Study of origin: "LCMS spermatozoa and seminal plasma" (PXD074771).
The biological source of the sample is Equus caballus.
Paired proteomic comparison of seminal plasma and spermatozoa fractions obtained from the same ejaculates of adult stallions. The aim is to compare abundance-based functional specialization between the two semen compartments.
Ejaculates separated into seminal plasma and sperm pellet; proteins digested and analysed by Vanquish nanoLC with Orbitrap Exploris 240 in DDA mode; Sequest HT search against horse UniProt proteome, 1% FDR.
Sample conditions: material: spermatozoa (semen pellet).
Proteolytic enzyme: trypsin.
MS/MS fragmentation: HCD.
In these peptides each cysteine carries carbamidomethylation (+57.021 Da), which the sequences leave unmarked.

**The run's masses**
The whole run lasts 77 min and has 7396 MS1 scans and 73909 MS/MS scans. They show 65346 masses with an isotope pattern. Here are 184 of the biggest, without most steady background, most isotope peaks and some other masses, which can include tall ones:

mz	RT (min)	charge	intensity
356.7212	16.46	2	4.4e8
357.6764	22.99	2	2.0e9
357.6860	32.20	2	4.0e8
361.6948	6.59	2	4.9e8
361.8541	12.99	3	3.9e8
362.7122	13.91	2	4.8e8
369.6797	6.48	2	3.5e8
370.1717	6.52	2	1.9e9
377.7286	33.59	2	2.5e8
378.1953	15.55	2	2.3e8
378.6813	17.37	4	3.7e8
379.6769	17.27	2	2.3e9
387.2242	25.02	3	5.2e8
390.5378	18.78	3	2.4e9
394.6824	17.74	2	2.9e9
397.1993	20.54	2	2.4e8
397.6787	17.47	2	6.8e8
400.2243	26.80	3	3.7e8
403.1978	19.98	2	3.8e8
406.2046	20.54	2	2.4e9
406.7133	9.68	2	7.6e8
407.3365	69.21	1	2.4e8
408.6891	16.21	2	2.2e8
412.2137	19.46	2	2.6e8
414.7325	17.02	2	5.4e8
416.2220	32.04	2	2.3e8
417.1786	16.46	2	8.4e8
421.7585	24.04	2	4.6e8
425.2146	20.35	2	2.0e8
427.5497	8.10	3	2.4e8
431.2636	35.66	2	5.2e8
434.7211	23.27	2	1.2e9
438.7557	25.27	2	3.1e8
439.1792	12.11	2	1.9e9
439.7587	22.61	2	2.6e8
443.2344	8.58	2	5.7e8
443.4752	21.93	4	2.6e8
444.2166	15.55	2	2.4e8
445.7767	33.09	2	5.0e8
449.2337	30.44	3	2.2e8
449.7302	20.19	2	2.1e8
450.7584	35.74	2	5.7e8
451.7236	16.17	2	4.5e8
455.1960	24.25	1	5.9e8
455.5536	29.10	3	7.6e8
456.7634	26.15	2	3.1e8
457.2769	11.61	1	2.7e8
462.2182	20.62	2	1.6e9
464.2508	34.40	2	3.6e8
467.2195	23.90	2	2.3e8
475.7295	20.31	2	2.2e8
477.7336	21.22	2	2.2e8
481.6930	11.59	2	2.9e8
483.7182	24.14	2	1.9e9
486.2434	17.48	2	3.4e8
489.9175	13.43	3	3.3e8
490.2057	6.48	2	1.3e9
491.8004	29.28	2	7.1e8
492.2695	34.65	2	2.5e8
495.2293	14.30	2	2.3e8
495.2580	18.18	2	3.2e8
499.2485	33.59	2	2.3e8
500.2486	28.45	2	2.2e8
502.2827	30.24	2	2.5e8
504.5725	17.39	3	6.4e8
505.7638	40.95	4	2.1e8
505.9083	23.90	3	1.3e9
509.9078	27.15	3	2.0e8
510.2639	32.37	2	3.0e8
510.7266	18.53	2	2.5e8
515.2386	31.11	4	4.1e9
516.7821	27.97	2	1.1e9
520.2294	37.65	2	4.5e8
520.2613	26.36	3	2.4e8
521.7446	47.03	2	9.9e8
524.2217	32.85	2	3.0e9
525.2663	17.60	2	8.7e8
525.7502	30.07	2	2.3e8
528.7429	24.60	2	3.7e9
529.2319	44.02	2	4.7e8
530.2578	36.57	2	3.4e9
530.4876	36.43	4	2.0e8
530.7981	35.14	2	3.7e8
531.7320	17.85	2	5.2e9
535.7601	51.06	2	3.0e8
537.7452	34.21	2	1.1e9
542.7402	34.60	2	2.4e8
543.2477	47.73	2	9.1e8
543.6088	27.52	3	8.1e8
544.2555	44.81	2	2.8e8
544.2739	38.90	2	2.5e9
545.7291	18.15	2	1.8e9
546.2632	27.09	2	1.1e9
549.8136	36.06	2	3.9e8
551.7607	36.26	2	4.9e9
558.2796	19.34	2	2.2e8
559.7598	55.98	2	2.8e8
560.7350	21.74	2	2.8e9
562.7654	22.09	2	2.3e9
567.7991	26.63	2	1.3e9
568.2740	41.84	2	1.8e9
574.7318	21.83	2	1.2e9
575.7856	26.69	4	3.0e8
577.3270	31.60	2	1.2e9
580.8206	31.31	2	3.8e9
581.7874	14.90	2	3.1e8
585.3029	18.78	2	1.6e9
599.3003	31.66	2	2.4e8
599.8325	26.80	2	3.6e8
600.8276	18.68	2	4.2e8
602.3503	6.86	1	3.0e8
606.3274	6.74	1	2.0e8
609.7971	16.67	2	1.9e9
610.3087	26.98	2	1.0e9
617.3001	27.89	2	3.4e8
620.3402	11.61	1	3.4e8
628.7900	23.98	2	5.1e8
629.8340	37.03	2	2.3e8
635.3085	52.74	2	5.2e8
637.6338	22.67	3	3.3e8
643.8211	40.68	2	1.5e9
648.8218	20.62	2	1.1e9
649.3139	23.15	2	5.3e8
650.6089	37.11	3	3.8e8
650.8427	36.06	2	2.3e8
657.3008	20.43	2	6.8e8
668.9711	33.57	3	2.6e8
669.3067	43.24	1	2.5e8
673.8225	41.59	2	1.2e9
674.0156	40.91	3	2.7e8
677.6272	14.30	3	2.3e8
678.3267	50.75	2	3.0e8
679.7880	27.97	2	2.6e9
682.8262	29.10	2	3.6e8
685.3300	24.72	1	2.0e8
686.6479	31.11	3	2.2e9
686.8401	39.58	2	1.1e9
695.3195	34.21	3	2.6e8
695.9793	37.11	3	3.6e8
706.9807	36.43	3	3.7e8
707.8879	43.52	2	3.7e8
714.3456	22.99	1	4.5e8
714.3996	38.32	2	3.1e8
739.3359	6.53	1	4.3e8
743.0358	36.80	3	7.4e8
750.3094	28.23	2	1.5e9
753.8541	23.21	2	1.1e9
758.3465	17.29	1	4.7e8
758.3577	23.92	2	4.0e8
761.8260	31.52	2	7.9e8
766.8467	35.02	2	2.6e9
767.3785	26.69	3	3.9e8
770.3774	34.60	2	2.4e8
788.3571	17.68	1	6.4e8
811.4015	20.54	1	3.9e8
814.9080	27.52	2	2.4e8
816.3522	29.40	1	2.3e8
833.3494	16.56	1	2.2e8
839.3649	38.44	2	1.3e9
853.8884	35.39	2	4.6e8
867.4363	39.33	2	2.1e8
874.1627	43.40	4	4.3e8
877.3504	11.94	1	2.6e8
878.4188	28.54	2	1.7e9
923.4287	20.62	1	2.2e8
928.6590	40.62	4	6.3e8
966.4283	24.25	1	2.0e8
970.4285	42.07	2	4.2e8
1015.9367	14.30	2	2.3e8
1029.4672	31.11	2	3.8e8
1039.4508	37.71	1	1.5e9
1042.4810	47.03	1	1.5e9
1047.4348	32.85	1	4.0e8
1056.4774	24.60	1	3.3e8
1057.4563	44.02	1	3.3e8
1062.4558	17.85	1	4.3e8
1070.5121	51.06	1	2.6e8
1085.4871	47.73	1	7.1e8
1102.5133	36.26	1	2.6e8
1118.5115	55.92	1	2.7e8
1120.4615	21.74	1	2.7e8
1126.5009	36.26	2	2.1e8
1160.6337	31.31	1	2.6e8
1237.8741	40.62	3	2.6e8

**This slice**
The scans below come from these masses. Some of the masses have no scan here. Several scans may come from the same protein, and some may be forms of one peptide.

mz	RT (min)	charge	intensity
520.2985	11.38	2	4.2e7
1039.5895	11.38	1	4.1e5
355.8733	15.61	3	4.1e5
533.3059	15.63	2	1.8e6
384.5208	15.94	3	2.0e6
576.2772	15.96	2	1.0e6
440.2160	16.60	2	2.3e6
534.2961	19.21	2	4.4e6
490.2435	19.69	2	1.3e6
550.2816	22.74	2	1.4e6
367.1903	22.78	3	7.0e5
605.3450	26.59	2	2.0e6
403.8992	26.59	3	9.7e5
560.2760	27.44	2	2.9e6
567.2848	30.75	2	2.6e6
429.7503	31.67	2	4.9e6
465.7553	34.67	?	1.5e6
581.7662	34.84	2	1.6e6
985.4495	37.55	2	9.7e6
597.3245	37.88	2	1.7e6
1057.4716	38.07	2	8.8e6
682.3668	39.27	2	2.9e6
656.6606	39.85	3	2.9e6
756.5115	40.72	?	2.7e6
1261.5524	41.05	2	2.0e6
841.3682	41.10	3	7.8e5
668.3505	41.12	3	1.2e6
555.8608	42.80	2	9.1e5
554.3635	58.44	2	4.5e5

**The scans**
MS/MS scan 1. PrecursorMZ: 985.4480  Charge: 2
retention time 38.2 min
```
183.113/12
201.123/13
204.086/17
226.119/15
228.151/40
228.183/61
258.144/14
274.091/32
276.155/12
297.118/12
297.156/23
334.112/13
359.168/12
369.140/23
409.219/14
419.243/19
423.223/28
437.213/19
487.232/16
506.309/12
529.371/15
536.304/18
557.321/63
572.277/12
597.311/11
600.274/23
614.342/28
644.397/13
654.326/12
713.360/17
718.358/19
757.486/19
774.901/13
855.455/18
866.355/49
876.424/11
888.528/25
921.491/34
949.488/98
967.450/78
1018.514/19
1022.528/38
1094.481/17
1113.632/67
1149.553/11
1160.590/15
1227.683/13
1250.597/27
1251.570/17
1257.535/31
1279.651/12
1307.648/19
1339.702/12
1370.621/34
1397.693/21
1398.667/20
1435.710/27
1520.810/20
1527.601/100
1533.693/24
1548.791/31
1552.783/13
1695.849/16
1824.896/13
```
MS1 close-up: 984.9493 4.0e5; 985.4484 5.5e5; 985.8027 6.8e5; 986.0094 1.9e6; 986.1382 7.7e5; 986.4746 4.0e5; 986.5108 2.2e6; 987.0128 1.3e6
Potential peptides:
1. ALDHYLYNDEDDLFAR, 90%
Protein: Deoxyribonuclease-1-like 1 (DNASE1L1, F6QK77)
Identified fragments: 409.219 a4, 437.213 b4, 506.309 y4, 600.274 b5, 713.360 b6, 718.358 y6-H2O, 876.424 b7, 1094.481 y9, 1257.535 y10, 1370.621 y11, 1533.693 y12
Likely interfering peptide: YVRPGGGYVPNFQLFEK, charge 2, m/z 986.01; its peaks: 276.155 y2, 419.243 b3, 423.223 y3, 536.304 y4, 949.488 b9, 1022.528 y8, 1160.590 b11, 1307.648 b12, 1435.710 b13, 1548.791 b14, 1552.783 y14, 1824.896 b16

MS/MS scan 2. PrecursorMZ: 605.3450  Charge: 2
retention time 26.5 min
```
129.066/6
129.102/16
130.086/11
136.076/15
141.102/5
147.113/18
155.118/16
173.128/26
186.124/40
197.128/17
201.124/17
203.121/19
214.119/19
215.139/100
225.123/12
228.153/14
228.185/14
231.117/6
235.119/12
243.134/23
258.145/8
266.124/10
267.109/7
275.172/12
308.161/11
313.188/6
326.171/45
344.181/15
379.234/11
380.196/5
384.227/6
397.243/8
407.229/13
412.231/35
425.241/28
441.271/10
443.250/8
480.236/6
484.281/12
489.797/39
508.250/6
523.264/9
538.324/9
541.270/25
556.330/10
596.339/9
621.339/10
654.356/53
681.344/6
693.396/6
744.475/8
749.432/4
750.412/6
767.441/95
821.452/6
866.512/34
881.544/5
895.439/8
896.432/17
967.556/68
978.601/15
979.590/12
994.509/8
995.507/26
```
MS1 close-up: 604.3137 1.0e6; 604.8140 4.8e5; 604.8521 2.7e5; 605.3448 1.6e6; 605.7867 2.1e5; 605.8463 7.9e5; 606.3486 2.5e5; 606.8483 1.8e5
Potential peptides:
1. EITVLLEHQK, 99%
Protein: Desmocollin 3 (DSC3, A0A9L0T782)
Identified fragments: 129.102 y1-H2O, 130.086 y1-NH3, 147.113 y1, 173.128 TV-CO internal, 201.124 TV internal, 215.139 a2, 225.123 b2-H2O, 243.134 b2, 258.145 y2-NH3, 266.124 HQ internal, 267.109 EH internal, 275.172 y2, 326.171 b3-H2O, 344.181 b3, 380.196 LEH internal, 384.227 y6(2+), 412.231 y3, 425.241 b4-H2O, 443.250 b4, 484.281 y8(2+), 508.250 LEHQ internal, 523.264 y4-H2O, 538.324 b5-H2O, 541.270 y4, 556.330 b5, 596.339 precursor-H2O(2+), 654.356 y5, 749.432 y6-H2O, 750.412 y6-NH3, 767.441 y6, 866.512 y7, 967.556 y8

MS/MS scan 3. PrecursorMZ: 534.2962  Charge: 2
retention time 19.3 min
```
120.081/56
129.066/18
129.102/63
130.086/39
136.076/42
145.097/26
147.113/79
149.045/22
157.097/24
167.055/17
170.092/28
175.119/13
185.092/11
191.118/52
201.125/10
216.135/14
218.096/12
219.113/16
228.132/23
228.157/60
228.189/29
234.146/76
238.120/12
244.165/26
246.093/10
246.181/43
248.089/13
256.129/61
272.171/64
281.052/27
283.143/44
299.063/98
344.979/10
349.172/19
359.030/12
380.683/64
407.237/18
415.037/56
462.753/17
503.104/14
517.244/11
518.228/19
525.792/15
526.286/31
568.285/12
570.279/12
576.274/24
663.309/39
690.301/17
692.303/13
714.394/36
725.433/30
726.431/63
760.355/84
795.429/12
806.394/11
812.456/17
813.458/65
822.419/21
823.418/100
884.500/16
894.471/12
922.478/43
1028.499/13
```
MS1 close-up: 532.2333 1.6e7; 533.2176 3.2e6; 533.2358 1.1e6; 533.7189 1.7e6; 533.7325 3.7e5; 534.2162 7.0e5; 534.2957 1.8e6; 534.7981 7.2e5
Potential peptides:
1. (fo)-VQSPRPEVK, 90%
Protein: Prostaglandin-H2 D-isomerase (PTGDS, O97921)
Identified fragments: 129.102 y1-H2O, 130.086 y1-NH3, 147.113 y1, 228.132 a2, 238.120 b2-H2O, 246.181 y2, 256.129 b2, 725.433 y6, 795.429 y7-NH3, 812.456 y7, 822.419 b7

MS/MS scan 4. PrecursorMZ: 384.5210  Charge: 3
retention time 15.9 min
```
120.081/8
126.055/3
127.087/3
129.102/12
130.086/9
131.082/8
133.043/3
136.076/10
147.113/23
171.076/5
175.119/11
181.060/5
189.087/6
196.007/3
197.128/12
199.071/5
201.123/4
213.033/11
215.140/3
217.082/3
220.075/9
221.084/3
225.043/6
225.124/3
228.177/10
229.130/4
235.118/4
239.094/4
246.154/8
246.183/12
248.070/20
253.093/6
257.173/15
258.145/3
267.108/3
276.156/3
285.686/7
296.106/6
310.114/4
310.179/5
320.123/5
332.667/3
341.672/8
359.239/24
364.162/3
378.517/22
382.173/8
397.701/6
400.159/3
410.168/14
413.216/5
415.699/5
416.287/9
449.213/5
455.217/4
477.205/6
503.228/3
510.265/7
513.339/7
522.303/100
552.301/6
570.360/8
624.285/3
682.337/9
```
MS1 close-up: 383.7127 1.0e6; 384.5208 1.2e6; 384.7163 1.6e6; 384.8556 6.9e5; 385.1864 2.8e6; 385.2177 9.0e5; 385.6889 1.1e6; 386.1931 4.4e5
Potential peptides:
1. ELDHFPHEK, 99%
Protein: Ferrochelatase (FECH, F6SY68)
Identified fragments: 120.081 Imm-F, 129.102 y1-H2O, 130.086 y1-NH3, 147.113 y1, 215.140 a2, 225.124 b2-H2O, 258.145 y2-H2O, 276.156 y2, 378.517 precursor-H2O(3+), 397.701 y6(2+), 413.216 y3, 455.217 y7(2+), 477.205 b4-H2O, 503.228 b8(2+), 510.265 y4, 624.285 b5-H2O

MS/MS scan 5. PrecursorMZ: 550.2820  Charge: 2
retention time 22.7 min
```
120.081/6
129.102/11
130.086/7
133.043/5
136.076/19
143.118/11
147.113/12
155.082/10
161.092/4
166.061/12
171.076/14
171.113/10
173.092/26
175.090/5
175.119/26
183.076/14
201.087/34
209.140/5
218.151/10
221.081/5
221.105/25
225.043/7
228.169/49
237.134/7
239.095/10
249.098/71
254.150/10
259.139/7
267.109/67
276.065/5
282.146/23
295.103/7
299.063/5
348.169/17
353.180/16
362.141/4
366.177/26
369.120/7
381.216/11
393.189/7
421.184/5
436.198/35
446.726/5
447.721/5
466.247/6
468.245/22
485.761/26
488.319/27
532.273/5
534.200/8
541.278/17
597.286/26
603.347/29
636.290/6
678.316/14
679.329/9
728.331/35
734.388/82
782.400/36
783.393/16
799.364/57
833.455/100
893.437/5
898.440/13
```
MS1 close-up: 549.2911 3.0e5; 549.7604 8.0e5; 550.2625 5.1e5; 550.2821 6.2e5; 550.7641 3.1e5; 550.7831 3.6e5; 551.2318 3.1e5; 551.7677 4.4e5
Potential peptides:
1. EHVMDTLVR, 99%
Protein: Deoxyribonuclease-1-like 1 (DNASE1L1, F6QK77)
Identified fragments: 175.119 y1, 209.140 HV-CO internal, 237.134 HV internal, 249.098 b2-H2O, 267.109 b2, 348.169 b3-H2O, 366.177 b3, 485.761 y8(2+), 488.319 y4, 541.278 precursor-H2O(2+), 603.347 y5, 734.388 y6, 833.455 y7
Likely interfering peptide: EAVAMESYAK, charge 2, m/z 549.76; its peaks: 147.113 y1, 201.087 b2, 218.151 y2, 381.216 y3, 468.245 y4, 597.286 y5, 728.331 y6, 799.364 y7, 898.440 y8

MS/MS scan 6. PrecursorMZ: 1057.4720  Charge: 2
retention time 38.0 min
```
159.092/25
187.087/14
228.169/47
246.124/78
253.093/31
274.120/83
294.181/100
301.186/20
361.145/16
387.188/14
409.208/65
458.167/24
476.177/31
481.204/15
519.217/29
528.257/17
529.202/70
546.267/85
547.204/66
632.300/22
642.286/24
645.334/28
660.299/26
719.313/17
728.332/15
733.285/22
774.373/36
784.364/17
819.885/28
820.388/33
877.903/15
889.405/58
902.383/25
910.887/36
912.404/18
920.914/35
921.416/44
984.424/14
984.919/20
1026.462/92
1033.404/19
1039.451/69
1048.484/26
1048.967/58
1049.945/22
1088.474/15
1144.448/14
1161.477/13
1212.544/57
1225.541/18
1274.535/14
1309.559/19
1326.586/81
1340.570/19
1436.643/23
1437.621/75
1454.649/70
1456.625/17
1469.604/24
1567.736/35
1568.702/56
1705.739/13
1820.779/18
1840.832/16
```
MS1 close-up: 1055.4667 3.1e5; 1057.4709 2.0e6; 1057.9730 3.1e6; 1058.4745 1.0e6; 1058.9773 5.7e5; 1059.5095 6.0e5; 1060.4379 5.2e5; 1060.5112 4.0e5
Potential peptides: unassigned

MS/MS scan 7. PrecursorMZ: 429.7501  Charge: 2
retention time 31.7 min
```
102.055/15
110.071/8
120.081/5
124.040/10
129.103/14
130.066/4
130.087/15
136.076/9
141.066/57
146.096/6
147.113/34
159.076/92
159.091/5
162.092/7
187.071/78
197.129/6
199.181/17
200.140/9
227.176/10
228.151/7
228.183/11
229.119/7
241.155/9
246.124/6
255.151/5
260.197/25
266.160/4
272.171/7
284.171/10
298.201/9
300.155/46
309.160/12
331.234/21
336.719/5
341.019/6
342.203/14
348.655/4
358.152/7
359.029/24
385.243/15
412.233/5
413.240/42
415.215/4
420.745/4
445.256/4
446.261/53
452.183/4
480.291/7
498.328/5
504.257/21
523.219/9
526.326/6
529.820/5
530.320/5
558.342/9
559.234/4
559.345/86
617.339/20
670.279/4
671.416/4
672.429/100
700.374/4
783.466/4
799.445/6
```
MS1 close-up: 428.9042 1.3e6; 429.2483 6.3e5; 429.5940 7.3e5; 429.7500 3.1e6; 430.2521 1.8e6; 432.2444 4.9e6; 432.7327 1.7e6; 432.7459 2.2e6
Potential peptides:
1. GELLDAIK, 99%
Protein: a variant or close relative of Superoxide dismutase [Mn], mitochondrial (SOD2, Q9XS41)
Identified fragments: 102.055 Imm-E, 129.103 y1-H2O, 130.087 y1-NH3, 147.113 y1, 159.076 a2, 187.071 b2, 199.181 LL-CO internal, 227.176 LL internal, 229.119 LD internal, 260.197 y2, 300.155 b3, 331.234 y3, 336.719 y6(2+), 342.203 LLD internal, 385.243 a4, 413.240 b4, 420.745 precursor-H2O(2+), 446.261 y4, 559.345 y5, 672.429 y6, 783.466 y7-H2O

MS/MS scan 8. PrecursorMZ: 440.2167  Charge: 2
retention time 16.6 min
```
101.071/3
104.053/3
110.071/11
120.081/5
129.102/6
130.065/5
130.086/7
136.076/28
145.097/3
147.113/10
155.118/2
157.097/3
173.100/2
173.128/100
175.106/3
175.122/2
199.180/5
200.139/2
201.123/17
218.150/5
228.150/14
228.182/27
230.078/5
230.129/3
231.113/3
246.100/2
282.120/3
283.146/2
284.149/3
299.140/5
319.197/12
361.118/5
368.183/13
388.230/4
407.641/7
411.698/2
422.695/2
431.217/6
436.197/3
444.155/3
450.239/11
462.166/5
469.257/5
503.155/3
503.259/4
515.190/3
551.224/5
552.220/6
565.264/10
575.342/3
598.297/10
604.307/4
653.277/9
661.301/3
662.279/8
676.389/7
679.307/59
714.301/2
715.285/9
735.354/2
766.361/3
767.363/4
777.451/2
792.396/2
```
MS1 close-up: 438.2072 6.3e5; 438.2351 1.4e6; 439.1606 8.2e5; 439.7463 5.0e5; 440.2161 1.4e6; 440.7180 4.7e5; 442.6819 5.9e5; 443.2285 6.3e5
Potential peptides:
1. SLNDMTAK, 99%
Protein: ATP synthase peripheral stalk subunit OSCP, mitochondrial (ATP5PO, A0A9L0SXV8)
Identified fragments: 104.053 Imm-M, 129.102 y1-H2O, 130.086 y1-NH3, 147.113 y1, 173.128 a2, 200.139 y2-H2O, 201.123 b2, 218.150 y2, 230.078 ND internal, 319.197 y3, 361.118 NDM internal, 450.239 y4, 462.166 NDMT internal, 565.264 y5, 661.301 y6-H2O, 662.279 b6, 679.307 y6, 792.396 y7

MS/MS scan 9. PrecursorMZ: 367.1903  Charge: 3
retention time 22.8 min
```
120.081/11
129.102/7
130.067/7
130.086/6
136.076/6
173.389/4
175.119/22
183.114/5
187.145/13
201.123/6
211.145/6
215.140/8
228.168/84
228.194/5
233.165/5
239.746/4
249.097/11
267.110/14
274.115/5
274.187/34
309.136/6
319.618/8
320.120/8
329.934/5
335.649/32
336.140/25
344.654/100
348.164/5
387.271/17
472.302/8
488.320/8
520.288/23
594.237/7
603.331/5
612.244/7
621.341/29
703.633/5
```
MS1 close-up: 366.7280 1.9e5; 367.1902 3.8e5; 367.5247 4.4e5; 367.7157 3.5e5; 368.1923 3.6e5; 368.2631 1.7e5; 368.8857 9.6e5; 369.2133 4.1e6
The same neutral mass as scan 5, at another charge and at about the same time. Recurring here: scan 5's b2, y1 and y4.
Potential peptides:
1. EHVMDTLVR, 99%
Protein: Deoxyribonuclease-1-like 1 (DNASE1L1, F6QK77)
Identified fragments: 175.119 y1, 249.097 b2-H2O, 267.110 b2, 274.187 y2, 348.164 b3-H2O, 387.271 y3, 488.320 y4, 594.237 b5-H2O, 612.244 b5

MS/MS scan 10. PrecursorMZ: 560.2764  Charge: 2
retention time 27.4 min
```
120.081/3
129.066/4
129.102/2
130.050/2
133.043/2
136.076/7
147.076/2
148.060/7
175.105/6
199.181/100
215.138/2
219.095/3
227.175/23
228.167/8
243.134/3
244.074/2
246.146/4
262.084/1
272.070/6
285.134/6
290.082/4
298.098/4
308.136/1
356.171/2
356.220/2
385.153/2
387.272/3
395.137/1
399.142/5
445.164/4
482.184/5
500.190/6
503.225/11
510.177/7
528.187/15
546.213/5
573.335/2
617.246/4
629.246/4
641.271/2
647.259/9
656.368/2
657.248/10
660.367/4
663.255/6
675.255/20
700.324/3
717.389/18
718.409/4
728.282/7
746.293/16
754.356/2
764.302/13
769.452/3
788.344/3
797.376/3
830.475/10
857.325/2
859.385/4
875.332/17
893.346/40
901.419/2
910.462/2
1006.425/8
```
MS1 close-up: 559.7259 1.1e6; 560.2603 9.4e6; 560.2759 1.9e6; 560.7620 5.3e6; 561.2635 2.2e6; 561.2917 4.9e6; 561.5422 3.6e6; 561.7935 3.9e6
Potential peptides:
1. ECLGSADLVR, 90%
Protein: Desmocollin 3 (DSC3, A0A9L0T782)
Identified fragments: 133.043 Imm-C(cam), 262.084 a2, 272.070 b2-H2O, 290.082 b2, 385.153 b3-H2O, 387.272 y3, 573.335 y5, 660.367 y6, 717.389 y7, 830.475 y8
Likely interfering peptide: AELRDDPIISTHLAK, charge 3, m/z 560.31; its peaks: 656.368 y6, 700.324 b6, 769.452 y7, 797.376 b7, 910.462 b8

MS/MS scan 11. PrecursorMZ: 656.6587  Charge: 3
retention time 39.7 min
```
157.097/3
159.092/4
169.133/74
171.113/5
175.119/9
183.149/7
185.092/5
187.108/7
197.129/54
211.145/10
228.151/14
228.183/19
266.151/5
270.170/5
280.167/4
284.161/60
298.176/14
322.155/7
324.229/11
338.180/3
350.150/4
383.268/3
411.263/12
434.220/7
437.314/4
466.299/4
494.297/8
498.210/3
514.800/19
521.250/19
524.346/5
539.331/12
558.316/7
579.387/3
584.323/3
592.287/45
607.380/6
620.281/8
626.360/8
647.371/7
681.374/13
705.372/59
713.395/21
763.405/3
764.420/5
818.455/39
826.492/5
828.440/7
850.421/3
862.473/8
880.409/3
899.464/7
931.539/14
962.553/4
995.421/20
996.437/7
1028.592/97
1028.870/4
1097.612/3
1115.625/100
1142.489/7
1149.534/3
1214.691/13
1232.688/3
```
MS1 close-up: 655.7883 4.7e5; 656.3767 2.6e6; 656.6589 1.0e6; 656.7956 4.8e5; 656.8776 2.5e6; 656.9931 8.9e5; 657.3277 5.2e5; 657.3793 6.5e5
Potential peptides:
1. RFDGSGPYDFLSSPPLGR, 90%
Protein: Deoxyribonuclease-1-like 1 (DNASE1L1, F6QK77)
Identified fragments: 175.119 y1, 270.170 y5(2+), 498.210 b9(2+), 539.331 y5, 592.287 a6, 620.281 b6, 626.360 y6, 713.395 y7, 880.409 b8, 995.421 b9, 1142.489 b10

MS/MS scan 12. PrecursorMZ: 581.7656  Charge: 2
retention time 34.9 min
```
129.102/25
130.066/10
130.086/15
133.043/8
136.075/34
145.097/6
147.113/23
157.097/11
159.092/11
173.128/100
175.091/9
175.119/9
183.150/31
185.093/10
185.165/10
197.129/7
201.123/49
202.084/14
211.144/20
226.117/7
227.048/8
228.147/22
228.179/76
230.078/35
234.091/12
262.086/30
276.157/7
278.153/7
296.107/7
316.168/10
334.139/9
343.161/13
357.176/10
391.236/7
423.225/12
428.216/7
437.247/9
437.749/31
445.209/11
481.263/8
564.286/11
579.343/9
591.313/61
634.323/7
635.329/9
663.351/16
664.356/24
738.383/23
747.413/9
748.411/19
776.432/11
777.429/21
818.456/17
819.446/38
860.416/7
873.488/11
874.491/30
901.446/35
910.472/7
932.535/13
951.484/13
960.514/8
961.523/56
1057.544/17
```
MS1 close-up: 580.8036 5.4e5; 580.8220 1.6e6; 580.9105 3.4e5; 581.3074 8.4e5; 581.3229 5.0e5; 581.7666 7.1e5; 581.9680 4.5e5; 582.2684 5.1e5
Potential peptides:
1. TCYFPAFEK, 99%
Protein: Glutathione S-transferase (LOC100069318, A0A9L0RCJ2)
Identified fragments: 129.102 y1-H2O, 130.086 y1-NH3, 133.043 Imm-C(cam), 136.075 Imm-Y, 147.113 y1, 234.091 a2, 262.086 b2, 276.157 y2, 316.168 FPA internal, 423.225 y3, 445.209 PAFE internal, 591.313 y5, 738.383 y6, 901.446 y7
Likely interfering peptide: NDIAINELMK, charge 2, m/z 580.80; its peaks: 230.078 b2, 278.153 y2, 343.161 b3, 391.236 y3, 634.323 y5, 747.413 y6

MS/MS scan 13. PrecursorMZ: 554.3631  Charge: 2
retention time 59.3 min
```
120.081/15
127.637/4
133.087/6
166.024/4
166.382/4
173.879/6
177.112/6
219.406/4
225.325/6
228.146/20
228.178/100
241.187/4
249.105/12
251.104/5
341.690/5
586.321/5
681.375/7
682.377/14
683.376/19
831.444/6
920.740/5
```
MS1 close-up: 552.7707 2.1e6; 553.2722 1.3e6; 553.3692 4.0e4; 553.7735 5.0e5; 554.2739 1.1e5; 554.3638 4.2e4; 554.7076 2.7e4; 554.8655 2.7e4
Potential peptides: none found

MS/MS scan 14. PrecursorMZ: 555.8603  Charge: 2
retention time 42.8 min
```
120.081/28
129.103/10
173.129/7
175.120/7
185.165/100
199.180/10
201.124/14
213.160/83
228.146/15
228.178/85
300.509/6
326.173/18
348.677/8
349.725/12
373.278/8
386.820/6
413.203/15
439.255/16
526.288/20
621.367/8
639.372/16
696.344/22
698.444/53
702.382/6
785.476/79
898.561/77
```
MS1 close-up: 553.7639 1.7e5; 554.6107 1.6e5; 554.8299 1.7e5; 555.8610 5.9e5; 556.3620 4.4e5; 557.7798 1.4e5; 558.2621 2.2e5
Potential peptides:
1. VLISPLDIIK, 90%
Protein: Solute carrier family 25 member 19 (SLC25A19, A0A3Q2LF99)
Identified fragments: 129.103 y1-H2O, 173.129 IS-CO internal, 185.165 a2, 201.124 IS internal, 213.160 b2, 326.173 PLD internal, 349.725 y6(2+), 373.278 y3, 413.203 SPLD internal, 439.255 PLDI internal, 698.444 y6, 785.476 y7, 898.561 y8

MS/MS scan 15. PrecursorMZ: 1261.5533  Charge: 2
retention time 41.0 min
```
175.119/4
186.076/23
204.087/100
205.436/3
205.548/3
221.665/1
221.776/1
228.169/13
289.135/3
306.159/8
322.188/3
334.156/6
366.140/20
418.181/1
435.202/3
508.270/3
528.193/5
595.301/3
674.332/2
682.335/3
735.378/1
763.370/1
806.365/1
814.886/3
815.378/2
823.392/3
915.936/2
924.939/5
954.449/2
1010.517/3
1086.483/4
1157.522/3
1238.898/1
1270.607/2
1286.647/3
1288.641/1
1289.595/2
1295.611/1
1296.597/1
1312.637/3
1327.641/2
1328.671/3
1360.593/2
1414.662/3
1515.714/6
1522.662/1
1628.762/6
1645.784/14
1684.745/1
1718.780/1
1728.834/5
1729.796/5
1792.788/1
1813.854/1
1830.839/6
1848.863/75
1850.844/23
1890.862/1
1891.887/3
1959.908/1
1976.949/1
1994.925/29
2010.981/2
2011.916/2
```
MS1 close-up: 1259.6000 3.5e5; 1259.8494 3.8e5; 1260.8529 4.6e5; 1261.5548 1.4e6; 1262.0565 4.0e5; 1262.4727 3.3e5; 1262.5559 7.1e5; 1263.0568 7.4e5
Potential peptides:
1. WFTSGLASN(HexNAc2Hex2Fuc1)SSWFR, 90%
Protein: Prostaglandin-H2 D-isomerase (PTGDS, O97921)
Identified fragments: 175.119 y1, 186.076 oxonium HexNAc-H2O, 204.087 oxonium HexNAc, 306.159 a2, 322.188 y2, 334.156 b2, 366.140 oxonium HexHexNAc, 435.202 b3, 508.270 y3, 528.193 oxonium Hex2HexNAc, 595.301 y4, 674.332 b6-H2O, 682.335 y5, 763.370 b7, 823.392 Y0(2+), 924.939 Y1(2+), 954.449 y8, 1295.611 y12-NH3, 1312.637 y12, 1645.784 Y0, 1848.863 Y1, 1994.925 Y1+Fuc

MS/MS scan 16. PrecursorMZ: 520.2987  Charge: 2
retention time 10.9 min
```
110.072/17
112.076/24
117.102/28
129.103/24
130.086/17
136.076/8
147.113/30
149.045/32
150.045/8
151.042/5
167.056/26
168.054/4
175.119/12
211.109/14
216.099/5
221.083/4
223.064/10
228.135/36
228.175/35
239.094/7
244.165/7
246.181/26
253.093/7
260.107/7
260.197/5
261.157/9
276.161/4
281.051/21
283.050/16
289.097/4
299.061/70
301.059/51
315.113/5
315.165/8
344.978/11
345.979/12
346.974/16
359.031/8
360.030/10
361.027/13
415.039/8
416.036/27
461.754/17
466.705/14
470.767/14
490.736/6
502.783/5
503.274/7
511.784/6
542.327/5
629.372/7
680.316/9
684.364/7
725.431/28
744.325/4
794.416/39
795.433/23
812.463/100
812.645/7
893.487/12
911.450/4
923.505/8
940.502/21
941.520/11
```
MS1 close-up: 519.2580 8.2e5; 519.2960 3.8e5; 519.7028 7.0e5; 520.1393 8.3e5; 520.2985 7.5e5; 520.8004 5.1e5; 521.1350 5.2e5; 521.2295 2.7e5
Relative to scan 3, this peptide measures about 27.99 Da lighter. Recurring here: that scan's y1, y2, y6 and y7. Shifted by that mass: scan 3's b2 to 228.135, b7 to 794.416.
Potential peptides:
1. VQSPRPEVK, 98%
Protein: Prostaglandin-H2 D-isomerase (PTGDS, O97921)
Identified fragments: 129.103 y1-H2O, 130.086 y1-NH3, 147.113 y1, 211.109 b2-NH3, 228.135 b2, 246.181 y2, 315.165 b3, 461.754 y8-H2O(2+), 470.767 y8(2+), 511.784 precursor-NH3(2+), 725.431 y6, 794.416 b7, 795.433 y7-NH3, 812.463 y7, 893.487 b8

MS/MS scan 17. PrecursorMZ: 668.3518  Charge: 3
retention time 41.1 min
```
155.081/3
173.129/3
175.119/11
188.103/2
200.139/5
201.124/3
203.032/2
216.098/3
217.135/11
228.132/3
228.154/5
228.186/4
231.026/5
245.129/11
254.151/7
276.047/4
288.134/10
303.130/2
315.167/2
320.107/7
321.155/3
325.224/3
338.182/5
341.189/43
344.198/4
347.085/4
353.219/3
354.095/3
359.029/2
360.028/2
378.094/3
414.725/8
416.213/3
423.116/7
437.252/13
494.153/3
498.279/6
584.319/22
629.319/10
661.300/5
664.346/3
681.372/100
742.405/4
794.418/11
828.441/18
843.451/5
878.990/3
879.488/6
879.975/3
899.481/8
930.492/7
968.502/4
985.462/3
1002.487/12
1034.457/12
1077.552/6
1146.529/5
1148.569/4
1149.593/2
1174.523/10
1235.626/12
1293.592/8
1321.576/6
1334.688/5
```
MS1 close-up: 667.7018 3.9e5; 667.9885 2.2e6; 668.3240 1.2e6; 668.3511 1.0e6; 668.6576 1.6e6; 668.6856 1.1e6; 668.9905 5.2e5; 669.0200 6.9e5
Potential peptides:
1. LSNTPGVVSAFSTIMSVHR, 99%
Protein: ATP synthase peripheral stalk subunit OSCP, mitochondrial (ATP5PO, A0A9L0SXV8)
Identified fragments: 173.129 a2, 175.119 y1, 201.124 b2, 315.167 b3, 416.213 b4, 498.279 y4, 629.319 y5, 742.405 y6, 794.418 y15(2+), 843.451 y7, 930.492 y8, 1077.552 y9, 1235.626 y11, 1334.688 y12

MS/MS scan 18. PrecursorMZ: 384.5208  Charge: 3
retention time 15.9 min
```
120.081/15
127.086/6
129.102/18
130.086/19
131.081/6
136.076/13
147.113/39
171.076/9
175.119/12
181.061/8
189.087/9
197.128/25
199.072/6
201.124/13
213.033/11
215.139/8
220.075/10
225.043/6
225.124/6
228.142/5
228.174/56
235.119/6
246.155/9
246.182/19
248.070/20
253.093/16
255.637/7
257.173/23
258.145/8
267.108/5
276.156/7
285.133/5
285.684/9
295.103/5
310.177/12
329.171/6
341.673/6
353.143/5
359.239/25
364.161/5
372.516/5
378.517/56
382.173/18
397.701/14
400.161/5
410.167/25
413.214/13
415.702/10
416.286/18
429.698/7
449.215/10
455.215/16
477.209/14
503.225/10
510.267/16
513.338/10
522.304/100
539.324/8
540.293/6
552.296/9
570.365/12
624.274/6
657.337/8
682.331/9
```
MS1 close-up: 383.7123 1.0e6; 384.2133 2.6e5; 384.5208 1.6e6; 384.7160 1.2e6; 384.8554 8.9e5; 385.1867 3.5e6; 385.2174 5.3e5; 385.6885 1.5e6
Same precursor as scan 4 and at about the same time. Shared peaks include scan 4's b8(2+), y1, y2, y3, y4, y6(2+) and y7(2+).
Potential peptides:
1. ELDHFPHEK, 99%
Protein: Ferrochelatase (FECH, F6SY68)
Identified fragments: 120.081 Imm-F, 129.102 y1-H2O, 130.086 y1-NH3, 147.113 y1, 215.139 a2, 225.124 b2-H2O, 255.637 y4(2+), 258.145 y2-H2O, 276.156 y2, 329.171 y5(2+), 364.161 PHE internal, 378.517 precursor-H2O(3+), 397.701 y6(2+), 400.161 DHF internal, 413.214 y3, 429.698 b7-H2O(2+), 455.215 y7(2+), 477.209 b4-H2O, 503.225 b8(2+), 510.267 y4, 624.274 b5-H2O, 657.337 y5

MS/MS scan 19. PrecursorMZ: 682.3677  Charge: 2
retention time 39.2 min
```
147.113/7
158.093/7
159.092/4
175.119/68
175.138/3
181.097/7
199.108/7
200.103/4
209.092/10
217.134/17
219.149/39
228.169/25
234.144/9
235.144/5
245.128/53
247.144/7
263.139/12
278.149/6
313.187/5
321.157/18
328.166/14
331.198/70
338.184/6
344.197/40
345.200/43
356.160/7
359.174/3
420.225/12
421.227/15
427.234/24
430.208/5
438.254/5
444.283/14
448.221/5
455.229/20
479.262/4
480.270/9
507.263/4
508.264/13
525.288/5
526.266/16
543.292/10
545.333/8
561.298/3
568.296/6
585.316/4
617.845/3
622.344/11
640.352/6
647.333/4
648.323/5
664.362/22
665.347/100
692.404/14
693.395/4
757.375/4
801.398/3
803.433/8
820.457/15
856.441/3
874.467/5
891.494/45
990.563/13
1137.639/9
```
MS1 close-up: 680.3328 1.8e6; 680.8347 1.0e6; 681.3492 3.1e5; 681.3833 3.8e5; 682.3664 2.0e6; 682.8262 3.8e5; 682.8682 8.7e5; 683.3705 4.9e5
Potential peptides:
1. EPFVAQFTLPSK, 99%
Protein: Deoxyribonuclease-1-like 1 (DNASE1L1, F6QK77)
Identified fragments: 147.113 y1, 199.108 a2, 209.092 b2-H2O, 234.144 y2, 313.187 y3-H2O, 331.198 y3, 344.197 PFV internal, 356.160 b3-H2O, 444.283 y4, 448.221 AQFT internal, 455.229 b4-H2O, 526.266 b5-H2O, 543.292 PFVAQ internal, 545.333 y5, 617.845 y11(2+), 692.404 y6, 801.398 b7-H2O, 803.433 y7-NH3, 820.457 y7, 874.467 y8-NH3, 891.494 y8, 990.563 y9, 1137.639 y10

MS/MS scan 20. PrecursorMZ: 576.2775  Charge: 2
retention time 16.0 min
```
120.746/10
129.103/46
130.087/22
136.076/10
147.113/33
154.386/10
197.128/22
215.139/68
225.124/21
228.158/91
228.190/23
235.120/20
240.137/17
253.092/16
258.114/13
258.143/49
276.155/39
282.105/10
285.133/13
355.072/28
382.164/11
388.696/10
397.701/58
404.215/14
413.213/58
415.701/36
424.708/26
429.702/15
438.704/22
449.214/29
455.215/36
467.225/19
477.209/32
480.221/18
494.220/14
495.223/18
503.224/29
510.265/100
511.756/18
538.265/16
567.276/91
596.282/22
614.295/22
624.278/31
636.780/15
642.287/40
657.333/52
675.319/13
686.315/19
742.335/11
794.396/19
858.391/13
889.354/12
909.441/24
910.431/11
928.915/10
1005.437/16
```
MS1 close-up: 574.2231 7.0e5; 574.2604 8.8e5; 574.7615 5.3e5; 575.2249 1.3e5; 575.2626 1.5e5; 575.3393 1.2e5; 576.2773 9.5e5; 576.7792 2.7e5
The same neutral mass as scan 18, at another charge and at about the same time. Shared peaks include that scan's b8(2+), y1, y2, y3, y4, y5, y6(2+) and y7(2+).
Potential peptides:
1. ELDHFPHEK, 99%
Protein: Ferrochelatase (FECH, F6SY68)
Identified fragments: 129.103 y1-H2O, 130.087 y1-NH3, 147.113 y1, 215.139 a2, 225.124 b2-H2O, 235.120 PH internal, 253.092 DH internal, 258.143 y2-H2O, 276.155 y2, 285.133 HF internal, 388.696 y6-H2O(2+), 397.701 y6(2+), 413.213 y3, 429.702 b7-H2O(2+), 438.704 b7(2+), 455.215 y7(2+), 467.225 a4, 477.209 b4-H2O, 494.220 b8-H2O(2+), 495.223 b4, 503.224 b8(2+), 510.265 y4, 511.756 y8(2+), 567.276 precursor-H2O(2+), 614.295 a5, 624.278 b5-H2O, 642.287 b5, 657.333 y5, 794.396 y6, 858.391 b7-H2O, 1005.437 b8

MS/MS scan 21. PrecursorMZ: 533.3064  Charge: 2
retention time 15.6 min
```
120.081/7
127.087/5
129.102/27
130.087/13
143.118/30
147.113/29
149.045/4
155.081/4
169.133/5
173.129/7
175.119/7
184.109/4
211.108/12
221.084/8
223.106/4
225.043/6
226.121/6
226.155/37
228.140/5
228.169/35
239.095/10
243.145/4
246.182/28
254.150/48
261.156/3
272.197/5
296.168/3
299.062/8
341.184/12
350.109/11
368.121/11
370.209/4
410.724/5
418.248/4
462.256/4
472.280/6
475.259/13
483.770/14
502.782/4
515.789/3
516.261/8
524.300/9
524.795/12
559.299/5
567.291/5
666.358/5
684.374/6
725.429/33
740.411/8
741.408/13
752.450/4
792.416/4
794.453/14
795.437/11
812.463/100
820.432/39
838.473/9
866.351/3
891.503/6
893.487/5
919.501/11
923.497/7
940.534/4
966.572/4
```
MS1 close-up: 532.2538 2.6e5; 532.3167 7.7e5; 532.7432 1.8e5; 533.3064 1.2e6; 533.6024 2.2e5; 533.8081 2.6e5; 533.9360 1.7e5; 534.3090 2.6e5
Compared with scan 16, this peptide measures about 26.02 Da heavier. Recurring here: scan 16's y1, y2, y6 and y7. Moved by the same mass: that scan's b2 to 254.150, b3 to 341.184, b7 to 820.432, b8 to 919.501.
Potential peptides:
1. (+26)-VQSPRPEVK, 85%
Protein: Prostaglandin-H2 D-isomerase (PTGDS, O97921)
Identified fragments: 129.102 y1-H2O, 130.087 y1-NH3, 147.113 y1, 226.155 a2, 228.169 y2-H2O, 246.182 y2, 254.150 b2, 341.184 b3, 410.724 b7(2+), 462.256 y8-NH3(2+), 472.280 y4, 524.300 precursor-H2O(2+), 524.795 precursor-NH3(2+), 725.429 y6, 794.453 y7-H2O, 795.437 y7-NH3, 812.463 y7, 820.432 b7, 891.503 a8, 919.501 b8, 923.497 y8-NH3, 940.534 y8

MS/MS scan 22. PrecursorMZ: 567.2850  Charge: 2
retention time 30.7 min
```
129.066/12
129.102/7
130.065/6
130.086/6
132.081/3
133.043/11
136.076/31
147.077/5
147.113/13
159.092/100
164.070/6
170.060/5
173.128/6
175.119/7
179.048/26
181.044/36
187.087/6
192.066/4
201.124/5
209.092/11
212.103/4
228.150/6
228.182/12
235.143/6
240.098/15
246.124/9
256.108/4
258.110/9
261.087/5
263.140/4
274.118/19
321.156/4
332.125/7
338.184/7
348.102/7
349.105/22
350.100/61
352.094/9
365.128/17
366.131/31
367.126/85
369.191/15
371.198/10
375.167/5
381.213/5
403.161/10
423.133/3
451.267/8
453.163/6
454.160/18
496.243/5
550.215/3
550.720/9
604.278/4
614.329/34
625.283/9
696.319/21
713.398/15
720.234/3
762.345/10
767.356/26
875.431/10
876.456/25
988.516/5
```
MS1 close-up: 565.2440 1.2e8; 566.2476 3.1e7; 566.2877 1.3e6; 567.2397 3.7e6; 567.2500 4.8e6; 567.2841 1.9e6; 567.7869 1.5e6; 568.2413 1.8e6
Potential peptides:
1. EQYVYIYR, 99%
Protein: Deoxyribonuclease-1-like 1 (DNASE1L1, F6QK77)
Identified fragments: 136.076 Imm-Y, 175.119 y1, 240.098 b2-H2O, 258.110 b2, 321.156 y2-NH3, 338.184 y2, 403.161 b3-H2O, 451.267 y3, 614.329 y4, 713.398 y5, 876.456 y6

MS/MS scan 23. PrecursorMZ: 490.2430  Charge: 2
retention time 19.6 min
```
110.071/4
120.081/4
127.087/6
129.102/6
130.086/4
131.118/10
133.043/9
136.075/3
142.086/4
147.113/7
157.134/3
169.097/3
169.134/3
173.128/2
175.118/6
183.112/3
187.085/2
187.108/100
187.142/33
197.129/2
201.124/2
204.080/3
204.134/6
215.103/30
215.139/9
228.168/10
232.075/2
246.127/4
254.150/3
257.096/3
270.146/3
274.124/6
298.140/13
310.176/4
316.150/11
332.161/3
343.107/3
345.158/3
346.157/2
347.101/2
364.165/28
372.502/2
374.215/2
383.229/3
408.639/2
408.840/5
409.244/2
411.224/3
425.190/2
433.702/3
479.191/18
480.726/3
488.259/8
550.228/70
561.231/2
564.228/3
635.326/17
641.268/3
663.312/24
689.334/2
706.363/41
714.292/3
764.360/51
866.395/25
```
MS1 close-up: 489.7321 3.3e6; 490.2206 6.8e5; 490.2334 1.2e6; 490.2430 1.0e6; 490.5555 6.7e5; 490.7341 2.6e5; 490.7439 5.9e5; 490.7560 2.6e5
Potential peptides:
1. ICAFNAQR, 99%
Protein: Deoxyribonuclease-1-like 1 (DNASE1L1, F6QK77)
Identified fragments: 120.081 Imm-F, 133.043 Imm-C(cam), 175.118 y1, 246.127 a2, 274.124 b2, 345.158 b3, 374.215 y3, 425.190 y7-NH3(2+), 433.702 y7(2+), 488.259 y4, 635.326 y5, 689.334 y6-NH3, 706.363 y6, 866.395 y7
Likely interfering peptide: DVTIADCGK, charge 2, m/z 489.73; its peaks: 147.113 y1, 204.134 y2, 215.103 b2, 316.150 b3, 364.165 y3, 479.191 y4, 550.228 y5, 663.312 y6, 764.360 y7

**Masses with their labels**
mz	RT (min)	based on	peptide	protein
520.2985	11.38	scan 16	VQSPRPEVK	PTGDS
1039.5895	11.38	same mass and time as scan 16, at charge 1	VQSPRPEVK	PTGDS
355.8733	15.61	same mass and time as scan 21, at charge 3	(+26)-VQSPRPEVK	PTGDS
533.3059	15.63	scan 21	(+26)-VQSPRPEVK	PTGDS
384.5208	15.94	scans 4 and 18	ELDHFPHEK	FECH
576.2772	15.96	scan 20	ELDHFPHEK	FECH
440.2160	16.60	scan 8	SLNDMTAK	ATP5PO
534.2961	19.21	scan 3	(fo)-VQSPRPEVK	PTGDS
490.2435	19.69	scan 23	ICAFNAQR	DNASE1L1
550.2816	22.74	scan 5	EHVMDTLVR	DNASE1L1
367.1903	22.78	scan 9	EHVMDTLVR	DNASE1L1
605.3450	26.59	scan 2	EITVLLEHQK	DSC3
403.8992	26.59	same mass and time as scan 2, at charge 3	EITVLLEHQK	DSC3
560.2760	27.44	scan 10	ECLGSADLVR	DSC3
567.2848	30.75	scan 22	EQYVYIYR	DNASE1L1
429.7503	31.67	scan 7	GELLDAIK	a variant or close relative of SOD2
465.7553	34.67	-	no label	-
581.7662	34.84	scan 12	TCYFPAFEK	Glutathione S-transferase (A0A9L0RCJ2)
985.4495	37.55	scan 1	ALDHYLYNDEDDLFAR	DNASE1L1
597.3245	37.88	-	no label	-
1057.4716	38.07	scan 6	no label	-
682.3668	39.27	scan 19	EPFVAQFTLPSK	DNASE1L1
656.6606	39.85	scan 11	RFDGSGPYDFLSSPPLGR	DNASE1L1
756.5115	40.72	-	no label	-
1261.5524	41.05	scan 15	WFTSGLASN(HexNAc2Hex2Fuc1)SSWFR	PTGDS
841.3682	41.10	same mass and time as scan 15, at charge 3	WFTSGLASN(HexNAc2Hex2Fuc1)SSWFR	PTGDS
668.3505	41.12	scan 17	LSNTPGVVSAFSTIMSVHR	ATP5PO
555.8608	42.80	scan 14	VLISPLDIIK	SLC25A19
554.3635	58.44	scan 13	no label	-

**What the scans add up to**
- Scans 1, 5, 9, 11, 19, 22 and 23: 6 peptides of Deoxyribonuclease-1-like 1 (DNASE1L1, F6QK77). These scans cover residues 21-28, 37-45, 75-92, 97-104 and 110-137 of its 353 residues.
- Scans 2 and 10: 2 peptides of Desmocollin 3 (DSC3, A0A9L0T782). These scans cover residues 55-64 and 107-116 of its 896 residues.
- Scans 3, 15, 16 and 21: 2 peptides of Prostaglandin-H2 D-isomerase (PTGDS, O97921). These scans cover residues 43-56 and 155-163 of its 194 residues.
- Scans 8 and 17: 2 peptides of ATP synthase peripheral stalk subunit OSCP, mitochondrial (ATP5PO, A0A9L0SXV8). These scans cover residues 105-112 and 132-150 of its 227 residues.